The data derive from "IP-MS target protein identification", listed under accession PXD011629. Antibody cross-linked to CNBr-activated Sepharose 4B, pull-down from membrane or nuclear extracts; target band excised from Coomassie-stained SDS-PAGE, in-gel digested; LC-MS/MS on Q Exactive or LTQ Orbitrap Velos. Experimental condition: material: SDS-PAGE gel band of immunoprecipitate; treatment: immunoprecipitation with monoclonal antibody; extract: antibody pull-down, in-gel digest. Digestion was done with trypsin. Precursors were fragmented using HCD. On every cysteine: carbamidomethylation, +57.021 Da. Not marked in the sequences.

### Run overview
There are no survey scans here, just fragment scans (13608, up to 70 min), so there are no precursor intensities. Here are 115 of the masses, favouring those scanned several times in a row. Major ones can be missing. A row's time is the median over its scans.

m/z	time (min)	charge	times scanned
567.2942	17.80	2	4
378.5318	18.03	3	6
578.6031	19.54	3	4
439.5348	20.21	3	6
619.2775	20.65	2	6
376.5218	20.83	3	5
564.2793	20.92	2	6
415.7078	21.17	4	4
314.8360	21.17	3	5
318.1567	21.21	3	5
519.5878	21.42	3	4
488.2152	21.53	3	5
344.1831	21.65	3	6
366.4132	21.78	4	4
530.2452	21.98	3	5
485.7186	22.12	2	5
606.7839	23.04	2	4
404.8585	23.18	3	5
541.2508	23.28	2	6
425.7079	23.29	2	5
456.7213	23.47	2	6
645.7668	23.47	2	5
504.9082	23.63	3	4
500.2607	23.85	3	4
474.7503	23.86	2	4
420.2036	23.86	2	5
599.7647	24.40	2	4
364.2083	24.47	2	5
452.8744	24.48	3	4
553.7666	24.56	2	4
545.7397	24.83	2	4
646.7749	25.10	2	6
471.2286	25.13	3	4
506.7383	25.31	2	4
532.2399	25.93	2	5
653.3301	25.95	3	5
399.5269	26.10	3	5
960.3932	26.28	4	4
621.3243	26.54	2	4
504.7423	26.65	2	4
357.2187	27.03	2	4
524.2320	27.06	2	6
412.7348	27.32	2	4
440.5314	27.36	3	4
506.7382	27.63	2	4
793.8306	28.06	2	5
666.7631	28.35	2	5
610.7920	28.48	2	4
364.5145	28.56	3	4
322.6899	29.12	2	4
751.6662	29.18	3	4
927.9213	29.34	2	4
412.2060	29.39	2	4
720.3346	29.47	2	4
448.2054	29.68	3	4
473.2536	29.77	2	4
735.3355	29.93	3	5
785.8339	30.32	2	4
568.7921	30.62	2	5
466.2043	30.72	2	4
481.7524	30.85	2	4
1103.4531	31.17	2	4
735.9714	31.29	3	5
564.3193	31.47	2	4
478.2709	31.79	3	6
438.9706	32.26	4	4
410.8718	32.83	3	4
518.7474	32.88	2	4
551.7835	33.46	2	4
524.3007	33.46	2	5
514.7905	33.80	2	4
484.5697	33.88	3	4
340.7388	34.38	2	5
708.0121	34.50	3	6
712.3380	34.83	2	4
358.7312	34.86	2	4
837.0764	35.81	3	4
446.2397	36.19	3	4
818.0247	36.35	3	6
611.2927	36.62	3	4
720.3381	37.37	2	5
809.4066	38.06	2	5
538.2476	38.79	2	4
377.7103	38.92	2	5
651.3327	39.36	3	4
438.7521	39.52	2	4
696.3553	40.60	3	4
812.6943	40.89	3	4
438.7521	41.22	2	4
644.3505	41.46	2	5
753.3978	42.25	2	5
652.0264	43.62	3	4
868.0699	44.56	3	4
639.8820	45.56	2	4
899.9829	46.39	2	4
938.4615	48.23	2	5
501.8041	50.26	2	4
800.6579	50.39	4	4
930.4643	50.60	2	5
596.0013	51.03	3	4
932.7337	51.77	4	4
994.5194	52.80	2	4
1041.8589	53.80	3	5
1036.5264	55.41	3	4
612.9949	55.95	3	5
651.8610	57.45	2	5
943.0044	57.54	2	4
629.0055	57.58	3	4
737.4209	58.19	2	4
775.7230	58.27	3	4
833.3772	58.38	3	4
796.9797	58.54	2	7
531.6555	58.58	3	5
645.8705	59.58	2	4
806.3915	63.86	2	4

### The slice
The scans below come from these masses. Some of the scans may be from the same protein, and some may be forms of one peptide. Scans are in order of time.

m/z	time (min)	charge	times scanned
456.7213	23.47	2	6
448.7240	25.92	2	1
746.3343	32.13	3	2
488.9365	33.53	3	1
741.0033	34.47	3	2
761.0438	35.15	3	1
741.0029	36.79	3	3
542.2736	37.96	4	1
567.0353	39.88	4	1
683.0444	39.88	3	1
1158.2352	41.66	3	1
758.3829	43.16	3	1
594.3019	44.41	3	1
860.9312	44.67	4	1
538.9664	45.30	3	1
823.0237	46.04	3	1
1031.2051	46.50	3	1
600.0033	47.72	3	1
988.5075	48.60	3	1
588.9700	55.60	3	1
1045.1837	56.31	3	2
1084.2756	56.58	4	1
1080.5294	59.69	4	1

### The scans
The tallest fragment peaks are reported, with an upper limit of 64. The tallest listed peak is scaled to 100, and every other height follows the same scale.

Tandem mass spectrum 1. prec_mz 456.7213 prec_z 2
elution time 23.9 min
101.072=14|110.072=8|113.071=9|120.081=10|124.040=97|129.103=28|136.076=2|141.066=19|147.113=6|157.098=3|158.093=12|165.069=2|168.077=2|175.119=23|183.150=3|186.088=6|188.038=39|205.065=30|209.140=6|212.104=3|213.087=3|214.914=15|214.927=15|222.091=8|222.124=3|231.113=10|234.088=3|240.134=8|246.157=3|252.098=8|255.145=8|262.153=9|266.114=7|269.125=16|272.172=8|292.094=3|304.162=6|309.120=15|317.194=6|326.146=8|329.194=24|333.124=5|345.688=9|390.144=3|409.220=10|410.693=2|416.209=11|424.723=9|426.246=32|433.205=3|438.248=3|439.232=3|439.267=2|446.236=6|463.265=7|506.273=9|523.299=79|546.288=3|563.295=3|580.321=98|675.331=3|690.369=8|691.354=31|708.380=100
Possible identities:
* GM[Oxidation]QGPPGPR (confidence 0.99)
Source protein: pre-mRNA 3' end processing protein WDR33 (WDR33, Q9C0J8, Homo sapiens)
Peak labels:
m/z 101.07: immonium Q
m/z 141.07: b2-CH4SO
m/z 158.09: y1-NH3
m/z 175.12: y1
m/z 186.09: internal QG
m/z 205.07: b2
m/z 255.15: y2-NH3
m/z 262.15: y5++
m/z 269.13: b3-CH4SO
m/z 272.17: y2
m/z 326.15: b4-CH4SO
m/z 329.19: y3
m/z 333.12: b3
m/z 390.14: b4
m/z 409.22: y4-NH3
m/z 424.72: prec-CH4SO++
m/z 426.25: y4
m/z 506.27: y5-NH3
m/z 523.30: y5
m/z 563.30: y6-NH3
m/z 580.32: y6
m/z 691.35: y7-NH3
m/z 708.38: y7

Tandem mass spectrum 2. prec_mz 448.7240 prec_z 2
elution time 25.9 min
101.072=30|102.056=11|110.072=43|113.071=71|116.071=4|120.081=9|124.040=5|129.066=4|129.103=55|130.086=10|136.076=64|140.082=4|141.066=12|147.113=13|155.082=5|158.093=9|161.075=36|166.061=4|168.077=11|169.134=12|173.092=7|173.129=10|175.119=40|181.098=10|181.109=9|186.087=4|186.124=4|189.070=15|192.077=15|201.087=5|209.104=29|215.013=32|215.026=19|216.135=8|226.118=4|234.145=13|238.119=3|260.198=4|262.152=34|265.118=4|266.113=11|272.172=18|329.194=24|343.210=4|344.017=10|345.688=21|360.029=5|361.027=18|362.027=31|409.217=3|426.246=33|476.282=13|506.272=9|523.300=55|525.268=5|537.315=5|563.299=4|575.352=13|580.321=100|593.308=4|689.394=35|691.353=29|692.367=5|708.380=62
Relative to scan 1, the neutral mass is about 15.99 Da lighter. The peaks in common include scan 1's y1, y2, y3, y4, y5, y5++, y6 and y7. Moved by the same mass: scan 1's b2 to 189.07.
Possible identities:
* GMQGPPGPR (confidence 0.99)
Source protein: pre-mRNA 3' end processing protein WDR33 (WDR33, Q9C0J8, Homo sapiens)
Peak labels:
m/z 101.07: immonium Q
m/z 158.09: y1-NH3
m/z 161.08: a2
m/z 175.12: y1
m/z 189.07: b2
m/z 262.15: y5++
m/z 272.17: y2
m/z 329.19: y3
m/z 409.22: y4-NH3
m/z 426.25: y4
m/z 506.27: y5-NH3
m/z 523.30: y5
m/z 563.30: y6-NH3
m/z 580.32: y6
m/z 691.35: y7-NH3
m/z 708.38: y7

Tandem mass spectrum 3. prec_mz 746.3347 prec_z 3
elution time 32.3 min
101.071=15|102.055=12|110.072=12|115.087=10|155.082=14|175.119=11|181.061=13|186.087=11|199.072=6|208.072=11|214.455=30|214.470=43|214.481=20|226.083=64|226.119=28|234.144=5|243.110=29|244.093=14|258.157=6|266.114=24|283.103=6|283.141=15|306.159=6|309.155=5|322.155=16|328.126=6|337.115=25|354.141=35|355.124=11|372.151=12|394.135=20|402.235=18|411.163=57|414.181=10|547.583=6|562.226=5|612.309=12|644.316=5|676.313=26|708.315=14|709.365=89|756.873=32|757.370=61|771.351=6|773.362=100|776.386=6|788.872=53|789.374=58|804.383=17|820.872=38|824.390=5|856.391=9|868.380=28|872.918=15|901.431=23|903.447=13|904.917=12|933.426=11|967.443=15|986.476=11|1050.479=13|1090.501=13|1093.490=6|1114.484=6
Possible identities:
* ENQGPAPQGMIM[Oxidation]GHPPQEM[Oxidation]R (confidence 0.90)
* ENQGPAPQGM[Oxidation]IMGHPPQEM[Oxidation]R (confidence 0.05)
The fragments leave the site open.
Source protein: pre-mRNA 3' end processing protein WDR33 (WDR33, Q9C0J8, Homo sapiens)
Peak labels (best match):
m/z 101.07: immonium Q
m/z 102.06: a1
m/z 110.07: immonium H
m/z 175.12: y1
m/z 226.08: b2-H2O
m/z 226.12: internal GPA
m/z 244.09: b2
m/z 258.16: y2-CH4SO
m/z 283.14: internal QGP
m/z 322.16: y2
m/z 354.14: b3-H2O
m/z 355.12: b3-NH3
m/z 372.15: b3
m/z 411.16: b4-H2O
m/z 414.18: internal PQGM
m/z 562.23: y4-NH3
m/z 612.31: y5-CH4SO
m/z 676.31: y5
m/z 708.32: y12++
m/z 709.37: y6-CH4SO
m/z 773.36: y6
m/z 788.87: y14-CH4SO++
m/z 789.37: y14-CH4SO++ isotope
m/z 820.87: y14++
m/z 824.39: y15-CH4SO++
m/z 856.39: y15++
m/z 872.92: y16-CH4SO++
m/z 901.43: y17-CH4SO++
m/z 903.45: y8-CH4SO
m/z 904.92: y16++
m/z 933.43: y17++
m/z 967.44: y8
m/z 1050.48: y9-CH4SO
m/z 1114.48: y9

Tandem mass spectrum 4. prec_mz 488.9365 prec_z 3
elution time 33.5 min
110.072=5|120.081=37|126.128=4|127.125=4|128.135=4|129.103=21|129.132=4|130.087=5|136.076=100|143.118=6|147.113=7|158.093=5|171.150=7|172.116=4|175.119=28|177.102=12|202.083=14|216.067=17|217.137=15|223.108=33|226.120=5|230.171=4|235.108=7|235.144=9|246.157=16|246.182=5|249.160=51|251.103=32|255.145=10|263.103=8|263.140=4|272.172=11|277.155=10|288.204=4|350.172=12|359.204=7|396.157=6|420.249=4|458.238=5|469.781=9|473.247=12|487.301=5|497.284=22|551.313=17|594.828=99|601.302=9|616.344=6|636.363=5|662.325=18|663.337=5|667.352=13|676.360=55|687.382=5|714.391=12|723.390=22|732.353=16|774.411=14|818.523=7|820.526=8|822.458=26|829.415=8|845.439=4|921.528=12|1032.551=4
Possible identities:
* IYSYVVSRPQPR (confidence 0.99)
Source protein: FAS-associated factor 2 (FAF2, Q96CS3, Homo sapiens)
Peak labels:
m/z 136.08: immonium Y
m/z 158.09: y1-NH3
m/z 175.12: y1
m/z 223.11: internal YS-CO
m/z 226.12: internal PQ
m/z 235.14: internal YV-CO
m/z 249.16: a2
m/z 251.10: internal YS
m/z 255.15: y2-NH3
m/z 263.14: internal YV
m/z 272.17: y2
m/z 277.16: b2
m/z 350.17: internal SYV
m/z 420.25: y7++
m/z 469.78: y8++
m/z 497.28: y4
m/z 551.31: y9++
m/z 594.83: y10++
m/z 636.36: y5-NH3
m/z 667.35: y11-H2O++
m/z 676.36: y11++
m/z 723.39: y6-NH3
m/z 822.46: y7-NH3
m/z 921.53: y8-NH3
Further peaks fit a co-eluting peptide: FDLQNPSR [z=2] - b2 263.10, y3 359.20, y4 473.25, y5 601.30, y6 714.39, y7 829.42

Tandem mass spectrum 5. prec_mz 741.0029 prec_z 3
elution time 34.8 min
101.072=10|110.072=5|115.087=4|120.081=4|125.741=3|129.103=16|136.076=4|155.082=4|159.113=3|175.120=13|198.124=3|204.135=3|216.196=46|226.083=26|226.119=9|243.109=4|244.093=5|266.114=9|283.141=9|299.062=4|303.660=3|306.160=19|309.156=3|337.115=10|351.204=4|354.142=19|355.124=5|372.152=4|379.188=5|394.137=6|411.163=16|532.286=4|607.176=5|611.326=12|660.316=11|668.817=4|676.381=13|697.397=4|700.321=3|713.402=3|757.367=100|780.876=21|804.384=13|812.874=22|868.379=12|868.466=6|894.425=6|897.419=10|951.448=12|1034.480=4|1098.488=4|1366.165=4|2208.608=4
Against scan 3, this peptide measures about 16.00 Da lighter. The peaks in common include scan 3's b2, b3 and y1. Shifted by that mass: that scan's y2 to 306.16, y5 to 660.32, y6 to 757.37, y8 to 951.45, y9 to 1098.49.
Possible identities:
* ENQGPAPQGMIM[Oxidation]GHPPQEMR (confidence 0.95)
Source protein: pre-mRNA 3' end processing protein WDR33 (WDR33, Q9C0J8, Homo sapiens)
Peak labels:
m/z 101.07: immonium Q
m/z 110.07: immonium H
m/z 155.08: internal GP
m/z 175.12: y1
m/z 198.12: internal PQ-CO
m/z 226.08: b2-H2O
m/z 226.12: internal PQ
m/z 243.11: internal NQ
m/z 244.09: b2
m/z 283.14: internal QGP
m/z 306.16: y2
m/z 354.14: b3-H2O
m/z 355.12: b3-NH3
m/z 372.15: b3
m/z 379.19: y6++
m/z 411.16: b4-H2O
m/z 660.32: y5
m/z 700.32: y12++
m/z 757.37: y6
m/z 780.88: y14-CH4SO++
m/z 812.87: y14++
m/z 894.43: y7
m/z 951.45: y8
m/z 1034.48: y9-CH4SO
m/z 1098.49: y9

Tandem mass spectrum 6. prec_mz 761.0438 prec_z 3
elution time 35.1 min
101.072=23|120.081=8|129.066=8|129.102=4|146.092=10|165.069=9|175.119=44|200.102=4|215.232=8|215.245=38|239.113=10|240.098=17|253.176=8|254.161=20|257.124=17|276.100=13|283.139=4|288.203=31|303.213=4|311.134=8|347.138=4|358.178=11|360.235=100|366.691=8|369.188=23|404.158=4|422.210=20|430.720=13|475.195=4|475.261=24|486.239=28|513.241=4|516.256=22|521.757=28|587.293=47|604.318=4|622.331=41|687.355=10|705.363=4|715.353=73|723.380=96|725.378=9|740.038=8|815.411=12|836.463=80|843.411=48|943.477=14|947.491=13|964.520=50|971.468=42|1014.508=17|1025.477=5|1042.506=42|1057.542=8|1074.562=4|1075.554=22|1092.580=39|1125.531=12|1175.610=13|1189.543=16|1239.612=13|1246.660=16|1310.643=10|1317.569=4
Possible identities:
* RPDFAQQQAM[Oxidation]QQLTFDGKR (confidence 0.99)
Source protein: pre-mRNA 3' end processing protein WDR33 (WDR33, Q9C0J8, Homo sapiens)
Peak labels:
m/z 101.07: immonium Q
m/z 120.08: immonium F
m/z 175.12: y1
m/z 200.10: internal AQ
m/z 254.16: b2
m/z 257.12: internal QQ
m/z 276.10: internal M[Oxidation]Q
m/z 303.21: y2
m/z 347.14: internal QAM[Oxidation]
m/z 358.18: b6++
m/z 360.24: y3
m/z 369.19: b3
m/z 404.16: internal M[Oxidation]QQ
m/z 422.21: b7++
m/z 475.20: internal QQAM[Oxidation]
m/z 475.26: y4
m/z 486.24: b8++
m/z 513.24: b9-NH3++
m/z 516.26: b4
m/z 521.76: b9++
m/z 587.29: b5
m/z 604.32: y5-H2O
m/z 622.33: y5
m/z 687.36: a6
m/z 705.36: y6-H2O
m/z 715.35: b6
m/z 723.38: y6
m/z 815.41: a7
m/z 836.46: y7
m/z 843.41: b7
m/z 943.48: a8
m/z 947.49: y8-NH3
m/z 964.52: y8
m/z 971.47: b8
m/z 1014.51: a9
m/z 1025.48: b9-NH3
m/z 1042.51: b9
m/z 1074.56: y9-H2O
m/z 1075.55: y9-NH3
m/z 1092.58: y9
m/z 1175.61: y10-CH4SO
m/z 1189.54: b10
m/z 1239.61: y10
m/z 1246.66: y11-CH4SO
m/z 1310.64: y11

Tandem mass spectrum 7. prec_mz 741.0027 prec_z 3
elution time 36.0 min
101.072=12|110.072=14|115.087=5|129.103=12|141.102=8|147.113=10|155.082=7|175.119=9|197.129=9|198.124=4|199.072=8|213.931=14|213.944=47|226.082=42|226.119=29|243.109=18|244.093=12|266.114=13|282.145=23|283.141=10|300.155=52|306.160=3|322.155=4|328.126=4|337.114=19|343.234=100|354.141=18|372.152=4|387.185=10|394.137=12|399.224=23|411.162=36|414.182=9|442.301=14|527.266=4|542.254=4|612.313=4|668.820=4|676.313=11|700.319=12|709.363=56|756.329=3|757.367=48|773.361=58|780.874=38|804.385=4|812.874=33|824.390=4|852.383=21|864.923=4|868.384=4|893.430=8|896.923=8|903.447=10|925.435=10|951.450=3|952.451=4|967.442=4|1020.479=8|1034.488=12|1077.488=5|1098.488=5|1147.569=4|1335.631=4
The same precursor as scan 5. A modification may sit on another residue here, which would move the fragments between the two sites. Recurring here: that scan's b2, b3, y1, y9, y12++ and y14++.
Possible identities:
* ENQGPAPQGMIMGHPPQEM[Oxidation]R (confidence 0.98)
Source protein: pre-mRNA 3' end processing protein WDR33 (WDR33, Q9C0J8, Homo sapiens)
Peak labels:
m/z 101.07: immonium Q
m/z 110.07: immonium H
m/z 175.12: y1
m/z 226.08: b2-H2O
m/z 226.12: internal GPA
m/z 244.09: b2
m/z 283.14: internal QGP
m/z 322.16: y2
m/z 354.14: b3-H2O
m/z 372.15: b3
m/z 387.19: y6++
m/z 411.16: b4-H2O
m/z 414.18: internal PQGM
m/z 527.27: internal PQGMI
m/z 612.31: y5-CH4SO
m/z 676.31: y5
m/z 700.32: y12++
m/z 709.36: y6-CH4SO
m/z 756.33: y6-NH3
m/z 773.36: y6
m/z 780.87: y14-CH4SO++
m/z 812.87: y14++
m/z 864.92: y16-CH4SO++
m/z 893.43: y17-CH4SO++
m/z 896.92: y16++
m/z 903.45: y8-CH4SO
m/z 925.44: y17++
m/z 967.44: y8
m/z 1034.49: y9-CH4SO
m/z 1098.49: y9
m/z 1147.57: y10-CH4SO
m/z 1335.63: y12-CH4SO

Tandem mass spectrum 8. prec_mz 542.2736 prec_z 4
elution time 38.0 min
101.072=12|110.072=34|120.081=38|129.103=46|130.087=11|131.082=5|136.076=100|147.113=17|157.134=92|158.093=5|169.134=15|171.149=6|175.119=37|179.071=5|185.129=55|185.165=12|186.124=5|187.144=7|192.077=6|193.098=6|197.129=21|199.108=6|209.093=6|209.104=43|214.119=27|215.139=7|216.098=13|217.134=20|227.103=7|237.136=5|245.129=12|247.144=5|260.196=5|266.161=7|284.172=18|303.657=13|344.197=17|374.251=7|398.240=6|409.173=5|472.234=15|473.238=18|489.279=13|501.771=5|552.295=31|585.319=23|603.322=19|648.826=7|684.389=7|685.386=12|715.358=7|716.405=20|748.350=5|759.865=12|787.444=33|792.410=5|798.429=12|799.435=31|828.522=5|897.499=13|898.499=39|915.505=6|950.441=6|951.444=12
Possible identities:
* AHPVFYQGTYSQALNDAKR (confidence 0.99)
Source protein: FAS-associated factor 2 (FAF2, Q96CS3, Homo sapiens)
Peak labels:
m/z 101.07: immonium Q
m/z 110.07: immonium H
m/z 120.08: immonium F
m/z 136.08: immonium Y
m/z 158.09: y1-NH3
m/z 175.12: y1
m/z 209.10: b2
m/z 344.20: internal PVF
m/z 374.25: y3
m/z 409.17: internal GTYS
m/z 489.28: y4
m/z 501.77: y9++
m/z 552.30: b5
m/z 603.32: y5
m/z 715.36: b6
m/z 716.41: y6
m/z 787.44: y7
m/z 897.50: y8-H2O
m/z 915.51: y8

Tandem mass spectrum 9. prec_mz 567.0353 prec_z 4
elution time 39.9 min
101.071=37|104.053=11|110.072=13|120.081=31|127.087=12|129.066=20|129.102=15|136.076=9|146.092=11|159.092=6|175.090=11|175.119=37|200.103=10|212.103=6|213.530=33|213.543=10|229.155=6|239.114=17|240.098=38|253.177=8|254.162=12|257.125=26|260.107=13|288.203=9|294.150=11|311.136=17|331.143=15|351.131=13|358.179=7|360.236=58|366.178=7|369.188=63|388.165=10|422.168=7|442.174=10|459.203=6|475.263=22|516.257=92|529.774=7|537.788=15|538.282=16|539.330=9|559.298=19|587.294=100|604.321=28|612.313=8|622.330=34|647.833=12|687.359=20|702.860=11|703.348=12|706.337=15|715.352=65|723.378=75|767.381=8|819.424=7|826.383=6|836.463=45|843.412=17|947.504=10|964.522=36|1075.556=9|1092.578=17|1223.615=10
Against scan 6, the neutral mass is about 16.00 Da lighter. Shared peaks include scan 6's y1, y3, y4, y5, y6, y7, y8 and y9. Moved by the same mass: scan 6's y10 to 1223.62.
Possible identities:
* RPDFAQQQAMQQLTFDGKR (confidence 0.99)
Source protein: pre-mRNA 3' end processing protein WDR33 (WDR33, Q9C0J8, Homo sapiens)
Peak labels:
m/z 101.07: immonium Q
m/z 104.05: immonium M
m/z 120.08: immonium F
m/z 159.09: y4+++
m/z 175.12: y1
m/z 200.10: internal AQ
m/z 254.16: b2
m/z 257.13: internal QQ
m/z 260.11: internal MQ
m/z 294.15: b5++
m/z 331.14: internal QAM
m/z 358.18: b6++
m/z 360.24: y3
m/z 369.19: b3
m/z 388.17: internal MQQ
m/z 459.20: internal QQAM
m/z 475.26: y4
m/z 516.26: b4
m/z 537.79: y9-H2O++
m/z 538.28: y9-NH3++
m/z 559.30: a5
m/z 587.29: b5
m/z 604.32: y5-H2O
m/z 612.31: y10++
m/z 622.33: y5
m/z 647.83: y11++
m/z 687.36: a6
m/z 702.86: y12-H2O++
m/z 703.35: y12-NH3++
m/z 706.34: b12-H2O++
m/z 715.35: b6
m/z 723.38: y6
m/z 767.38: y13-NH3++
m/z 826.38: b7-NH3
m/z 836.46: y7
m/z 843.41: b7
m/z 947.50: y8-NH3
m/z 964.52: y8
m/z 1075.56: y9-NH3
m/z 1092.58: y9
m/z 1223.62: y10

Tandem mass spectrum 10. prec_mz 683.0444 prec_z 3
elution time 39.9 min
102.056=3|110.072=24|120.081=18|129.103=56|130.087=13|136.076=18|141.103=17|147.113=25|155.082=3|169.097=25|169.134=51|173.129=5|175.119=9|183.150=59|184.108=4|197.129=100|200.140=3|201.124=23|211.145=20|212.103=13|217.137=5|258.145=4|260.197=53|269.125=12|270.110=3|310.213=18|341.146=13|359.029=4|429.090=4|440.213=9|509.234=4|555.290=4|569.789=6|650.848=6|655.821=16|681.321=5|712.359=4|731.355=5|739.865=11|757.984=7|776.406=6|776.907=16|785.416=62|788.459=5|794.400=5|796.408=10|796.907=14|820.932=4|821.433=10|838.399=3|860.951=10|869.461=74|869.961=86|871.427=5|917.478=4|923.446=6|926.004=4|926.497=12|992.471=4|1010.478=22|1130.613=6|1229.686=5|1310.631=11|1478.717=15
Possible identities:
* VPIPAPNEVLNDRKEDIK (confidence 0.99)
Source protein: pre-mRNA 3' end processing protein WDR33 (WDR33, Q9C0J8, Homo sapiens)
Peak labels:
m/z 102.06: immonium E
m/z 129.10: y1-H2O
m/z 130.09: y1-NH3
m/z 141.10: internal PA-CO
m/z 147.11: y1
m/z 169.10: internal PA
m/z 169.13: a2
m/z 183.15: internal PI-CO
m/z 184.11: internal PN-CO
m/z 197.13: b2
m/z 211.15: internal PI
m/z 212.10: internal PN
m/z 258.15: internal KE
m/z 260.20: y2
m/z 310.21: b3
m/z 341.15: internal PNE
m/z 440.21: internal PNEV
m/z 509.23: internal PAPNE
m/z 776.41: y13-H2O++
m/z 776.91: y13-NH3++
m/z 785.42: y13++
m/z 788.46: y6
m/z 820.93: y14++
m/z 860.95: y15-NH3++
m/z 869.46: y15++
m/z 869.96: y15++ isotope
m/z 926.00: y16++
m/z 1130.61: y9
m/z 1229.69: y10

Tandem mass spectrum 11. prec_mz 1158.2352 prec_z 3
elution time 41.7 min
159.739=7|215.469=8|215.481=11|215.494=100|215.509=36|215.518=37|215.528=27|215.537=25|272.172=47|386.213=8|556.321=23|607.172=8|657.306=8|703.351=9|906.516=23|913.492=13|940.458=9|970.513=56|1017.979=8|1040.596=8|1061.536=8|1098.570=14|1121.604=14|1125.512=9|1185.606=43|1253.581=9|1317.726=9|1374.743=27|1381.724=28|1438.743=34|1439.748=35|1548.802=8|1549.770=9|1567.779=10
Possible identities:
* GM[Oxidation]QGPPHPHGIQGGPGSQGIQGPVSQGPLM[Oxidation]GLNPR (confidence 0.90)
Source protein: pre-mRNA 3' end processing protein WDR33 (WDR33, Q9C0J8, Homo sapiens)
Peak labels:
m/z 272.17: y2
m/z 386.21: y3
m/z 556.32: y5
m/z 657.31: b7-CH4SO
m/z 703.35: y6
m/z 906.52: y9-CH4SO
m/z 913.49: y8
m/z 970.51: y9
m/z 1017.98: b21++
m/z 1098.57: y10
m/z 1121.60: y11-CH4SO
m/z 1125.51: b11
m/z 1185.61: y11
m/z 1253.58: b12
m/z 1317.73: y13-CH4SO
m/z 1374.74: y14-CH4SO
m/z 1381.72: y13
m/z 1438.74: y14
m/z 1439.75: y14 isotope
m/z 1548.80: y15-H2O
m/z 1549.77: y15-NH3

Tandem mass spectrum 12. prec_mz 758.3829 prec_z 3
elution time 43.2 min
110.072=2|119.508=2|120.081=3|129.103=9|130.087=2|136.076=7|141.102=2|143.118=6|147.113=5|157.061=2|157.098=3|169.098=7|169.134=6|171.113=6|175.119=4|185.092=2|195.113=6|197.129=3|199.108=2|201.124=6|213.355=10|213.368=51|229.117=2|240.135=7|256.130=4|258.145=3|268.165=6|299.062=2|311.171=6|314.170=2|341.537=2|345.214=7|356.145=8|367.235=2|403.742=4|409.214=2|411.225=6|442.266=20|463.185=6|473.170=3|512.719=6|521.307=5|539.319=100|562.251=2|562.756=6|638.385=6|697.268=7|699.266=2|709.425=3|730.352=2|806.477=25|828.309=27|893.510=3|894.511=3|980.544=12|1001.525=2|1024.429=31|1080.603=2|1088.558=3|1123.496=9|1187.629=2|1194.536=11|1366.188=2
Possible identities:
* MPDEPEEPVVAVSSPAVPPPTK (confidence 0.98)
Source protein: Bromodomain-containing protein 4 (BRD4, O60885, Homo sapiens)
Peak labels:
m/z 129.10: y1-H2O
m/z 130.09: y1-NH3
m/z 141.10: internal PA-CO
m/z 143.12: internal VA-CO
m/z 147.11: y1
m/z 157.10: internal SP-CO
m/z 169.10: internal PA
m/z 169.13: internal PV-CO
m/z 171.11: internal VA
m/z 185.09: internal SP
m/z 195.11: internal PP
m/z 197.13: internal PV
m/z 199.11: internal PT
m/z 240.14: internal AVS-H2O
m/z 256.13: internal SPA
m/z 258.15: internal AVS
m/z 268.17: internal PAV
m/z 345.21: y3
m/z 356.15: internal EPE
m/z 367.24: internal PVVA
m/z 403.74: y8++
m/z 442.27: y4
m/z 473.17: b4
m/z 521.31: y5-H2O
m/z 539.32: y5
m/z 638.39: y6
m/z 697.27: internal PDEPEE
m/z 699.27: b6
m/z 709.43: y7
m/z 806.48: y8
m/z 828.31: b7
m/z 893.51: y9
m/z 894.51: y9 isotope
m/z 980.54: y10
m/z 1024.43: b9
m/z 1123.50: b10
m/z 1194.54: b11

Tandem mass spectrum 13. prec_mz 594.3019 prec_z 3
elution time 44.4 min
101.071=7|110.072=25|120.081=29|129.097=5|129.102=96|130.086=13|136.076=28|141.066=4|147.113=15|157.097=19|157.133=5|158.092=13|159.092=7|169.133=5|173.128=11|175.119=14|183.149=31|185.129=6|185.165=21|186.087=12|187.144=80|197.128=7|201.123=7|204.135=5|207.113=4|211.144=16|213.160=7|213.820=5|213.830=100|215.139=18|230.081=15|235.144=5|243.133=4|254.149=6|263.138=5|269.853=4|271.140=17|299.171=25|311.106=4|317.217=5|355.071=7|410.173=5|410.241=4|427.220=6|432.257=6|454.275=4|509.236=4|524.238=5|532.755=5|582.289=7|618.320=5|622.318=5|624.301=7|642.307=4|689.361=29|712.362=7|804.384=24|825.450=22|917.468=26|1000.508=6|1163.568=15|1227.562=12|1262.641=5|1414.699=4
Possible identities:
* GVNAIVYM[Oxidation]IDAADREK (confidence 0.99)
Source protein: ADP-ribosylation factor-like protein 8B (ARL8B, Q9NVJ2, Homo sapiens)
Peak labels:
m/z 129.10: a2
m/z 130.09: y1-NH3
m/z 136.08: immonium Y
m/z 147.11: y1
m/z 157.10: b2
m/z 271.14: b3
m/z 299.17: internal NAI
m/z 410.17: internal VYM[Oxidation]
m/z 432.26: y3
m/z 524.24: y9-NH3++
m/z 532.76: y9++
m/z 618.32: y5
m/z 689.36: y6
m/z 804.38: y7
m/z 917.47: y8
m/z 1000.51: y9-CH4SO
m/z 1163.57: b11
m/z 1227.56: y10
m/z 1262.64: y11-CH4SO

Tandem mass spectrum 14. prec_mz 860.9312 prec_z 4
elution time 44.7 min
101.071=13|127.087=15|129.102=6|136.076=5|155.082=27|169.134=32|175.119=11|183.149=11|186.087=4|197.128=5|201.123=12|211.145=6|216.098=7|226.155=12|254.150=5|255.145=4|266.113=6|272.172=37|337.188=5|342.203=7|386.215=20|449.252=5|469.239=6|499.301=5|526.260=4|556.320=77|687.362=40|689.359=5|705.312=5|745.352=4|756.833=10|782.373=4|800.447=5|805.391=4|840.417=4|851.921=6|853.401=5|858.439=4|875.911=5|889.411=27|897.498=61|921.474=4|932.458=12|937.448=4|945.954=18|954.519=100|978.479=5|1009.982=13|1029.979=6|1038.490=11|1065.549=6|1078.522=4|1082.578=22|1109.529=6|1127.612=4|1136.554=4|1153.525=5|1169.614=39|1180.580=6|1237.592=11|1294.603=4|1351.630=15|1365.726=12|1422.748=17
Relative to scan 11, this peptide measures about 31.99 Da lighter. Recurring here: that scan's y2, y3 and y5.
Possible identities:
* GMQGPPHPHGIQGGPGSQGIQGPVSQGPLMGLNPR (confidence 0.99)
Source protein: pre-mRNA 3' end processing protein WDR33 (WDR33, Q9C0J8, Homo sapiens)
Peak labels:
m/z 101.07: immonium Q
m/z 127.09: internal GP-CO
m/z 155.08: internal GP
m/z 169.13: internal PV-CO
m/z 175.12: y1
m/z 183.15: internal PL-CO
m/z 186.09: internal QG
m/z 197.13: internal PV
m/z 211.15: internal PL
m/z 216.10: internal SQ
m/z 254.15: internal GPV
m/z 255.15: y2-NH3
m/z 272.17: y2
m/z 386.22: y3
m/z 449.25: y8++
m/z 469.24: internal PVSQG
m/z 499.30: y4
m/z 556.32: y5
m/z 687.36: y6
m/z 705.31: b7
m/z 800.45: y7
m/z 889.41: b19++
m/z 897.50: y8
m/z 937.45: b20-NH3++
m/z 945.95: b20++
m/z 954.52: y9
m/z 1009.98: b21++
m/z 1029.98: b22-NH3++
m/z 1038.49: b22++
m/z 1065.55: y10-NH3
m/z 1082.58: y10
m/z 1109.53: b11
m/z 1136.55: b24++
m/z 1169.61: y11
m/z 1237.59: b12
m/z 1294.60: b13
m/z 1351.63: b14
m/z 1365.73: y13
m/z 1422.75: y14

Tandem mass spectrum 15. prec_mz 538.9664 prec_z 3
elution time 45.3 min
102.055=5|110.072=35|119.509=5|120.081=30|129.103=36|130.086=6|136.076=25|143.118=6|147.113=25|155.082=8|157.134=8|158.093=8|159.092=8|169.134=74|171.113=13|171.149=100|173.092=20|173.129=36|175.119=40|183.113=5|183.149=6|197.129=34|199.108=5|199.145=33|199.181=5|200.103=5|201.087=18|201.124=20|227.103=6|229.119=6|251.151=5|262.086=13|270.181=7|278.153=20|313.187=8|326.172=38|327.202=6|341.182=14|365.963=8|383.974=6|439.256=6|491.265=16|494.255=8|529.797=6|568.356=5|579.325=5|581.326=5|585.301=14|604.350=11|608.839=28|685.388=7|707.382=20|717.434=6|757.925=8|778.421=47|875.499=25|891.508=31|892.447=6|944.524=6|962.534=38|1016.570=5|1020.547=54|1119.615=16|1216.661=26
Possible identities:
* VVAEPVELAQEFRK (confidence 0.99)
Source protein: NADH dehydrogenase [ubiquinone] iron-sulfur protein 3, mitochondrial (NDUFS3, O75489, Homo sapiens)
Peak labels:
m/z 102.06: immonium E
m/z 120.08: immonium F
m/z 129.10: y1-H2O
m/z 130.09: y1-NH3
m/z 147.11: y1
m/z 171.15: a2
m/z 199.15: b2
m/z 270.18: b3
m/z 313.19: internal LAQ
m/z 326.17: internal EPV
m/z 439.26: internal PVEL
m/z 579.33: y4
m/z 608.84: y10++
m/z 707.38: y5
m/z 778.42: y6
m/z 891.51: y7
m/z 1020.55: y8
m/z 1119.62: y9
m/z 1216.66: y10

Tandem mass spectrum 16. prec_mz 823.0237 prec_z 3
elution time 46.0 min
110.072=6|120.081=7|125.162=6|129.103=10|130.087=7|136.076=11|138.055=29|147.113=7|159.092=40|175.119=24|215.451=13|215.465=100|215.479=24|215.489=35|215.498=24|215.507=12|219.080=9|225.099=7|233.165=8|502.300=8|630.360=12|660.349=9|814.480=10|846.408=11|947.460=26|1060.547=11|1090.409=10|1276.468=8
Possible identities:
* AM[Oxidation]TWSHNDMWMLTADHGGYVK (confidence 0.85)
* AMTWSHNDM[Oxidation]WMLTADHGGYVK (confidence 0.05)
The fragments leave the site open.
Source protein: pre-mRNA 3' end processing protein WDR33 (WDR33, Q9C0J8, Homo sapiens)
Peak labels (best match):
m/z 110.07: immonium H
m/z 129.10: y1-H2O
m/z 130.09: y1-NH3
m/z 136.08: immonium Y
m/z 147.11: y1
m/z 159.09: immonium W
m/z 219.08: b2
m/z 660.35: y6
m/z 846.41: y8
m/z 947.46: y9
m/z 1060.55: y10
m/z 1090.41: b9

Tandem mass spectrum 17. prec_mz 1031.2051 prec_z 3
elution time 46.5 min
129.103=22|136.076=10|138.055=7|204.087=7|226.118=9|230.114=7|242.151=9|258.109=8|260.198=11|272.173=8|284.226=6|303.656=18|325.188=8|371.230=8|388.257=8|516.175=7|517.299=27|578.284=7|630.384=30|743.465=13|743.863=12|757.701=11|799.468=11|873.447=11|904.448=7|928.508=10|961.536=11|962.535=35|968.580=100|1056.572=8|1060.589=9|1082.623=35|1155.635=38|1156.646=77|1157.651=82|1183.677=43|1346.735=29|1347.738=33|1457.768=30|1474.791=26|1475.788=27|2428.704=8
Possible identities:
* KKTQAEIEQEM[Oxidation]ATLQYTNPQLLEQLK (confidence 0.99)
Source protein: pre-mRNA 3' end processing protein WDR33 (WDR33, Q9C0J8, Homo sapiens)
Peak labels:
m/z 129.10: b2++
m/z 136.08: immonium Y
m/z 226.12: internal PQ
m/z 230.11: internal TQ
m/z 242.15: internal LQ
m/z 258.11: internal EQ
m/z 260.20: y2
m/z 371.23: y3-NH3
m/z 388.26: y3
m/z 517.30: y4
m/z 630.38: y5
m/z 743.47: y6
m/z 743.86: b13-H2O++
m/z 799.47: b7
m/z 873.45: b15++
m/z 928.51: b8
m/z 968.58: y8
m/z 1056.57: b9
m/z 1082.62: y9
m/z 1183.68: y10
m/z 1346.74: y11
m/z 1347.74: y11 isotope
m/z 1457.77: y12-NH3
m/z 1474.79: y12
m/z 1475.79: y12 isotope

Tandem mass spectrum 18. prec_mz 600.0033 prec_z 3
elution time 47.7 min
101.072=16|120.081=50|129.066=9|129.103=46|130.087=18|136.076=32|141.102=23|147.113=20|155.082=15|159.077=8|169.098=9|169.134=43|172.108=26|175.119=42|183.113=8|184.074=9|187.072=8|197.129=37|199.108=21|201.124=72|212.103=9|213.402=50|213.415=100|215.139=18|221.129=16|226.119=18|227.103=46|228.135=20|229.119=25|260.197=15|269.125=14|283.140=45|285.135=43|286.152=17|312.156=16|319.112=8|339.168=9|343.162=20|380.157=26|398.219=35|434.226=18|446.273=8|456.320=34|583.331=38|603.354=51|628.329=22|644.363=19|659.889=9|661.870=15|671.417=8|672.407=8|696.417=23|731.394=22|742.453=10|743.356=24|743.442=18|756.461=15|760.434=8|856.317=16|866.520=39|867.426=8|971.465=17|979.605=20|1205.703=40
Possible identities:
* GGPGQPVPEIGLLHTVAR (confidence 0.99)
Source protein: Alpha-(1,3)-fucosyltransferase 4 (FUT4, P22083, Homo sapiens)
Peak labels:
m/z 101.07: immonium Q
m/z 175.12: y1
m/z 212.10: b3
m/z 269.13: b4
m/z 283.14: internal PGQ
m/z 380.16: b5-NH3
m/z 446.27: y4
m/z 583.33: y5
m/z 603.35: y11++
m/z 696.42: y6
m/z 866.52: y8
m/z 979.61: y9
m/z 1205.70: y11

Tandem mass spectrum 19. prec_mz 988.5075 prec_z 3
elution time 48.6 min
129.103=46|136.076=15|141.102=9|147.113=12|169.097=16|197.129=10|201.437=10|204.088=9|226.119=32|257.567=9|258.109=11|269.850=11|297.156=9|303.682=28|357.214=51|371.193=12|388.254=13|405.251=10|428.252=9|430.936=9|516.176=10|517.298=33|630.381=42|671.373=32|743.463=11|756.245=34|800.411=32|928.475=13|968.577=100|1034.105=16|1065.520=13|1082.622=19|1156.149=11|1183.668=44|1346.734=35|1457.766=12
Compared with scan 17, this peptide measures about 128.09 Da lighter. Shared peaks include that scan's y3, y4, y5, y6, y8, y9, y10 and y11. Moved by the same mass: that scan's b7 to 671.37 (b6 here), b8 to 800.41 (b7 here), b9 to 928.48 (b8 here).
Possible identities:
* KTQAEIEQEM[Oxidation]ATLQYTNPQLLEQLK (confidence 0.99)
Source protein: pre-mRNA 3' end processing protein WDR33 (WDR33, Q9C0J8, Homo sapiens)
Peak labels:
m/z 129.10: y1-H2O
m/z 136.08: immonium Y
m/z 147.11: y1
m/z 226.12: internal PQ
m/z 258.11: internal EQ
m/z 371.19: internal IEQ
m/z 388.25: y3
m/z 517.30: y4
m/z 630.38: y5
m/z 671.37: b6
m/z 743.46: y6
m/z 800.41: b7
m/z 928.48: b8
m/z 968.58: y8
m/z 1082.62: y9
m/z 1183.67: y10
m/z 1346.73: y11
m/z 1457.77: y12-NH3

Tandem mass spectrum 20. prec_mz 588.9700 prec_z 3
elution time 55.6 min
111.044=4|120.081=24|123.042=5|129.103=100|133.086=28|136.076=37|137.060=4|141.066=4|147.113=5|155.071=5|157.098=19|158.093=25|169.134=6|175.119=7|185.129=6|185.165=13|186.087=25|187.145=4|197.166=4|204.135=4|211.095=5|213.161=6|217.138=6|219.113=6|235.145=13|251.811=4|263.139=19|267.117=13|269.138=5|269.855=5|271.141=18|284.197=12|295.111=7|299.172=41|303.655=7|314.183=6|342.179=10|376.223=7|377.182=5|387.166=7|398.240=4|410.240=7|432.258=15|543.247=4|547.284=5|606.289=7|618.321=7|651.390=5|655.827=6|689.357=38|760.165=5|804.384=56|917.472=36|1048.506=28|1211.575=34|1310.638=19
Compared with scan 13, the neutral mass is about 16.00 Da lighter. Shared peaks include that scan's b2, b3, y1, y3, y5, y6, y7 and y8. Shifted by that mass: that scan's y10 to 1211.58.
Possible identities:
* GVNAIVYMIDAADREK (confidence 0.99)
Source protein: ADP-ribosylation factor-like protein 8B (ARL8B, Q9NVJ2, Homo sapiens)
Peak labels:
m/z 129.10: a2
m/z 136.08: immonium Y
m/z 147.11: y1
m/z 157.10: b2
m/z 158.09: internal NA-CO
m/z 185.13: internal AI
m/z 185.17: internal IV-CO
m/z 186.09: internal NA
m/z 213.16: internal IV
m/z 235.15: internal VY-CO
m/z 263.14: internal VY
m/z 267.12: internal YM-CO
m/z 271.14: b3
m/z 284.20: internal AIV
m/z 295.11: internal YM
m/z 299.17: internal NAI
m/z 314.18: a4
m/z 342.18: b4
m/z 376.22: internal IVY
m/z 398.24: internal VNAI
m/z 432.26: y3
m/z 547.28: y4
m/z 606.29: y10++
m/z 618.32: y5
m/z 655.83: y11++
m/z 689.36: y6
m/z 804.38: y7
m/z 917.47: y8
m/z 1048.51: y9
m/z 1211.58: y10
m/z 1310.64: y11

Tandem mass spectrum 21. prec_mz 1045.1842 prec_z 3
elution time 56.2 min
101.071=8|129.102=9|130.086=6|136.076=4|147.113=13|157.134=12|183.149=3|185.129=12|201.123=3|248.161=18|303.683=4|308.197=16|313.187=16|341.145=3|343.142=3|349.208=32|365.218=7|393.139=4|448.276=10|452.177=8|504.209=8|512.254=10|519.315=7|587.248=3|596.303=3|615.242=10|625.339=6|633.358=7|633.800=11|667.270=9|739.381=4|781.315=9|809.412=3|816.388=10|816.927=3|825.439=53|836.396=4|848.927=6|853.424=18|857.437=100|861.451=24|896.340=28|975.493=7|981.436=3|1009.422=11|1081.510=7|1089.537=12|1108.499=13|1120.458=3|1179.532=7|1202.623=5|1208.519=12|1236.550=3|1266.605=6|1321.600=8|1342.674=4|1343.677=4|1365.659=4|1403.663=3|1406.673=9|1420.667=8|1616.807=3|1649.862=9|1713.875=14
Possible identities:
* AIQPDAGYYNDLVPPIGM[Oxidation]LNNPMNAVTTK (confidence 0.99)
Source protein: pre-mRNA 3' end processing protein WDR33 (WDR33, Q9C0J8, Homo sapiens)
Peak labels:
m/z 101.07: immonium Q
m/z 129.10: y1-H2O
m/z 130.09: y1-NH3
m/z 136.08: immonium Y
m/z 147.11: y1
m/z 157.13: a2
m/z 185.13: b2
m/z 201.12: internal VT
m/z 248.16: y2
m/z 308.20: internal PPI
m/z 313.19: b3
m/z 341.15: internal QPD
m/z 343.14: internal NPM
m/z 349.21: y3
m/z 365.22: internal PPIG
m/z 393.14: internal YND
m/z 448.28: y4
m/z 504.21: internal PDAGY
m/z 512.25: internal PPIGM[Oxidation]
m/z 519.32: y5
m/z 596.30: b6
m/z 625.34: internal PPIGM[Oxidation]L
m/z 633.36: y6
m/z 667.27: internal PDAGYY
m/z 816.39: b8
m/z 825.44: y16-CH4SO++
m/z 848.93: y16-NH3++
m/z 857.44: y16++
m/z 861.45: y8
m/z 975.49: y9
m/z 1089.54: y10
m/z 1202.62: y11
m/z 1208.52: b11
m/z 1321.60: b12
m/z 1342.67: y13-CH4SO
m/z 1343.68: y13-CH4SO isotope
m/z 1406.67: y13
m/z 1420.67: b13
m/z 1616.81: y15
m/z 1649.86: y16-CH4SO
m/z 1713.88: y16

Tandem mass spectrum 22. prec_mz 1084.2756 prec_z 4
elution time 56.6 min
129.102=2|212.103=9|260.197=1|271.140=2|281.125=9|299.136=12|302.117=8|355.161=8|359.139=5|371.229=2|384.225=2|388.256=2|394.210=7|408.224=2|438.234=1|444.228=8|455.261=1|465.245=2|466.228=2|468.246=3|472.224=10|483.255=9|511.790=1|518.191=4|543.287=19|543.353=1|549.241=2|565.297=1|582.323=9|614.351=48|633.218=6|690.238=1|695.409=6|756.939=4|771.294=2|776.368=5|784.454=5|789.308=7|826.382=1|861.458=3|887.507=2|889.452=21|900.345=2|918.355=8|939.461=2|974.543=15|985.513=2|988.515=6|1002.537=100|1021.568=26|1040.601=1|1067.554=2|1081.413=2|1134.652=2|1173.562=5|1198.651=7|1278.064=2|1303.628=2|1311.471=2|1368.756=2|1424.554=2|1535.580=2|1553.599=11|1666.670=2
Possible identities:
* DRYNLNLLPGM[Oxidation]SEDGVEYDDLEPNSLAVIPGM[Oxidation]GIPEQLK (confidence 0.90)
Source protein: pre-mRNA 3' end processing protein WDR33 (WDR33, Q9C0J8, Homo sapiens)
Peak labels:
m/z 129.10: y1-H2O
m/z 212.10: internal PN
m/z 260.20: y2
m/z 281.13: internal PNS-H2O
m/z 299.14: internal PNS
m/z 302.12: internal PGM[Oxidation]
m/z 355.16: internal PEQ
m/z 359.14: internal PGM[Oxidation]G
m/z 371.23: y3-NH3
m/z 388.26: y3
m/z 455.26: internal NLNL
m/z 468.25: internal IPEQ
m/z 472.22: internal PGM[Oxidation]GI
m/z 483.26: internal PNSLA
m/z 518.19: internal PGM[Oxidation]SE
m/z 543.29: y10++
m/z 549.24: b4
m/z 582.32: internal PNSLAV
m/z 614.35: y5
m/z 633.22: internal PGM[Oxidation]SED
m/z 776.37: b6
m/z 784.45: y7
m/z 861.46: a7
m/z 889.45: b7
m/z 974.54: a8
m/z 985.51: b8-NH3
m/z 988.52: y9
m/z 1002.54: b8
m/z 1021.57: y10-CH4SO
m/z 1067.55: y10-H2O
m/z 1134.65: y11-CH4SO
m/z 1198.65: y11
m/z 1278.06: b22++
m/z 1368.76: y13

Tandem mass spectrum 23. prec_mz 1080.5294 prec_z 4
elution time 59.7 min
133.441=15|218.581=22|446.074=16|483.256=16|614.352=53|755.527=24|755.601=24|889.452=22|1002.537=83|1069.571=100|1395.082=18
Possible identities:
* DRYNLNLLPGM[Oxidation]SEDGVEYDDLEPNSLAVIPGMGIPEQLK picked at isotope +1 (confidence 0.45)
* DRYNLNLLP[Oxidation]GMSEDGVEYDDLEPNSLAVIPGMGIPEQLK picked at isotope +1 (confidence 0.15)
The fragments leave the site open.
Source protein: pre-mRNA 3' end processing protein WDR33 (WDR33, Q9C0J8, Homo sapiens), if the peptide is right
Peak labels (best match):
m/z 483.26: internal PNSLA
m/z 614.35: y5
m/z 889.45: b7
m/z 1002.54: b8
m/z 1069.57: y10

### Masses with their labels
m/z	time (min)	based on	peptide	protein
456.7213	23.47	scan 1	GM[Oxidation]QGPPGPR	WDR33
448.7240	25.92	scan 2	GMQGPPGPR	WDR33
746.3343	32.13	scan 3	ENQGPAPQGMIM[Oxidation]GHPPQEM[Oxidation]R (site uncertain)	WDR33
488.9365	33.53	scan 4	IYSYVVSRPQPR	FAF2
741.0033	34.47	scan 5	ENQGPAPQGMIM[Oxidation]GHPPQEMR	WDR33
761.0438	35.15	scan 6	RPDFAQQQAM[Oxidation]QQLTFDGKR	WDR33
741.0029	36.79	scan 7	ENQGPAPQGMIMGHPPQEM[Oxidation]R	WDR33
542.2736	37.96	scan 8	AHPVFYQGTYSQALNDAKR	FAF2
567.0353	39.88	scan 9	RPDFAQQQAMQQLTFDGKR	WDR33
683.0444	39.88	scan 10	VPIPAPNEVLNDRKEDIK	WDR33
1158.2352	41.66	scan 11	GM[Oxidation]QGPPHPHGIQGGPGSQGIQGPVSQGPLM[Oxidation]GLNPR	WDR33
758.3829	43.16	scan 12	MPDEPEEPVVAVSSPAVPPPTK	BRD4
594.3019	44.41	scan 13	GVNAIVYM[Oxidation]IDAADREK	ARL8B
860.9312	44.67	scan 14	GMQGPPHPHGIQGGPGSQGIQGPVSQGPLMGLNPR	WDR33
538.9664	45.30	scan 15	VVAEPVELAQEFRK	NDUFS3
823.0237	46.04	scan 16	AM[Oxidation]TWSHNDMWMLTADHGGYVK (site uncertain)	WDR33
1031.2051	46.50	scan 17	KKTQAEIEQEM[Oxidation]ATLQYTNPQLLEQLK	WDR33
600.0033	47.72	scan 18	GGPGQPVPEIGLLHTVAR	FUT4
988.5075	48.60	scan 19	KTQAEIEQEM[Oxidation]ATLQYTNPQLLEQLK	WDR33
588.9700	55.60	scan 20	GVNAIVYMIDAADREK	ARL8B
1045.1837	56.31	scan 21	AIQPDAGYYNDLVPPIGM[Oxidation]LNNPMNAVTTK	WDR33
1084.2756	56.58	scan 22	DRYNLNLLPGM[Oxidation]SEDGVEYDDLEPNSLAVIPGM[Oxidation]GIPEQLK	WDR33
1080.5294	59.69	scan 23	DRYNLNLLPGM[Oxidation]SEDGVEYDDLEPNSLAVIPGMGIPEQLK picked at isotope +1 (only a guess)	WDR33, if the peptide is right

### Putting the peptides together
- Scans 1, 2, 3, 5, 6, 7, 9, 10, 11, 14, 16, 17, 19, 21 and 22: 10 peptides of pre-mRNA 3' end processing protein WDR33 (WDR33, Q9C0J8, Homo sapiens). These scans cover residues 29-47, 81-109, 166-186, 413-451, 513-530, 535-560, 739-782 and 792-811 of its 1336 residues. Scan 23 may belong here too.
- Scans 4 and 8: 2 peptides of FAS-associated factor 2 (FAF2, Q96CS3, Homo sapiens). These scans cover residues 78-89 and 150-168 of its 445 residues.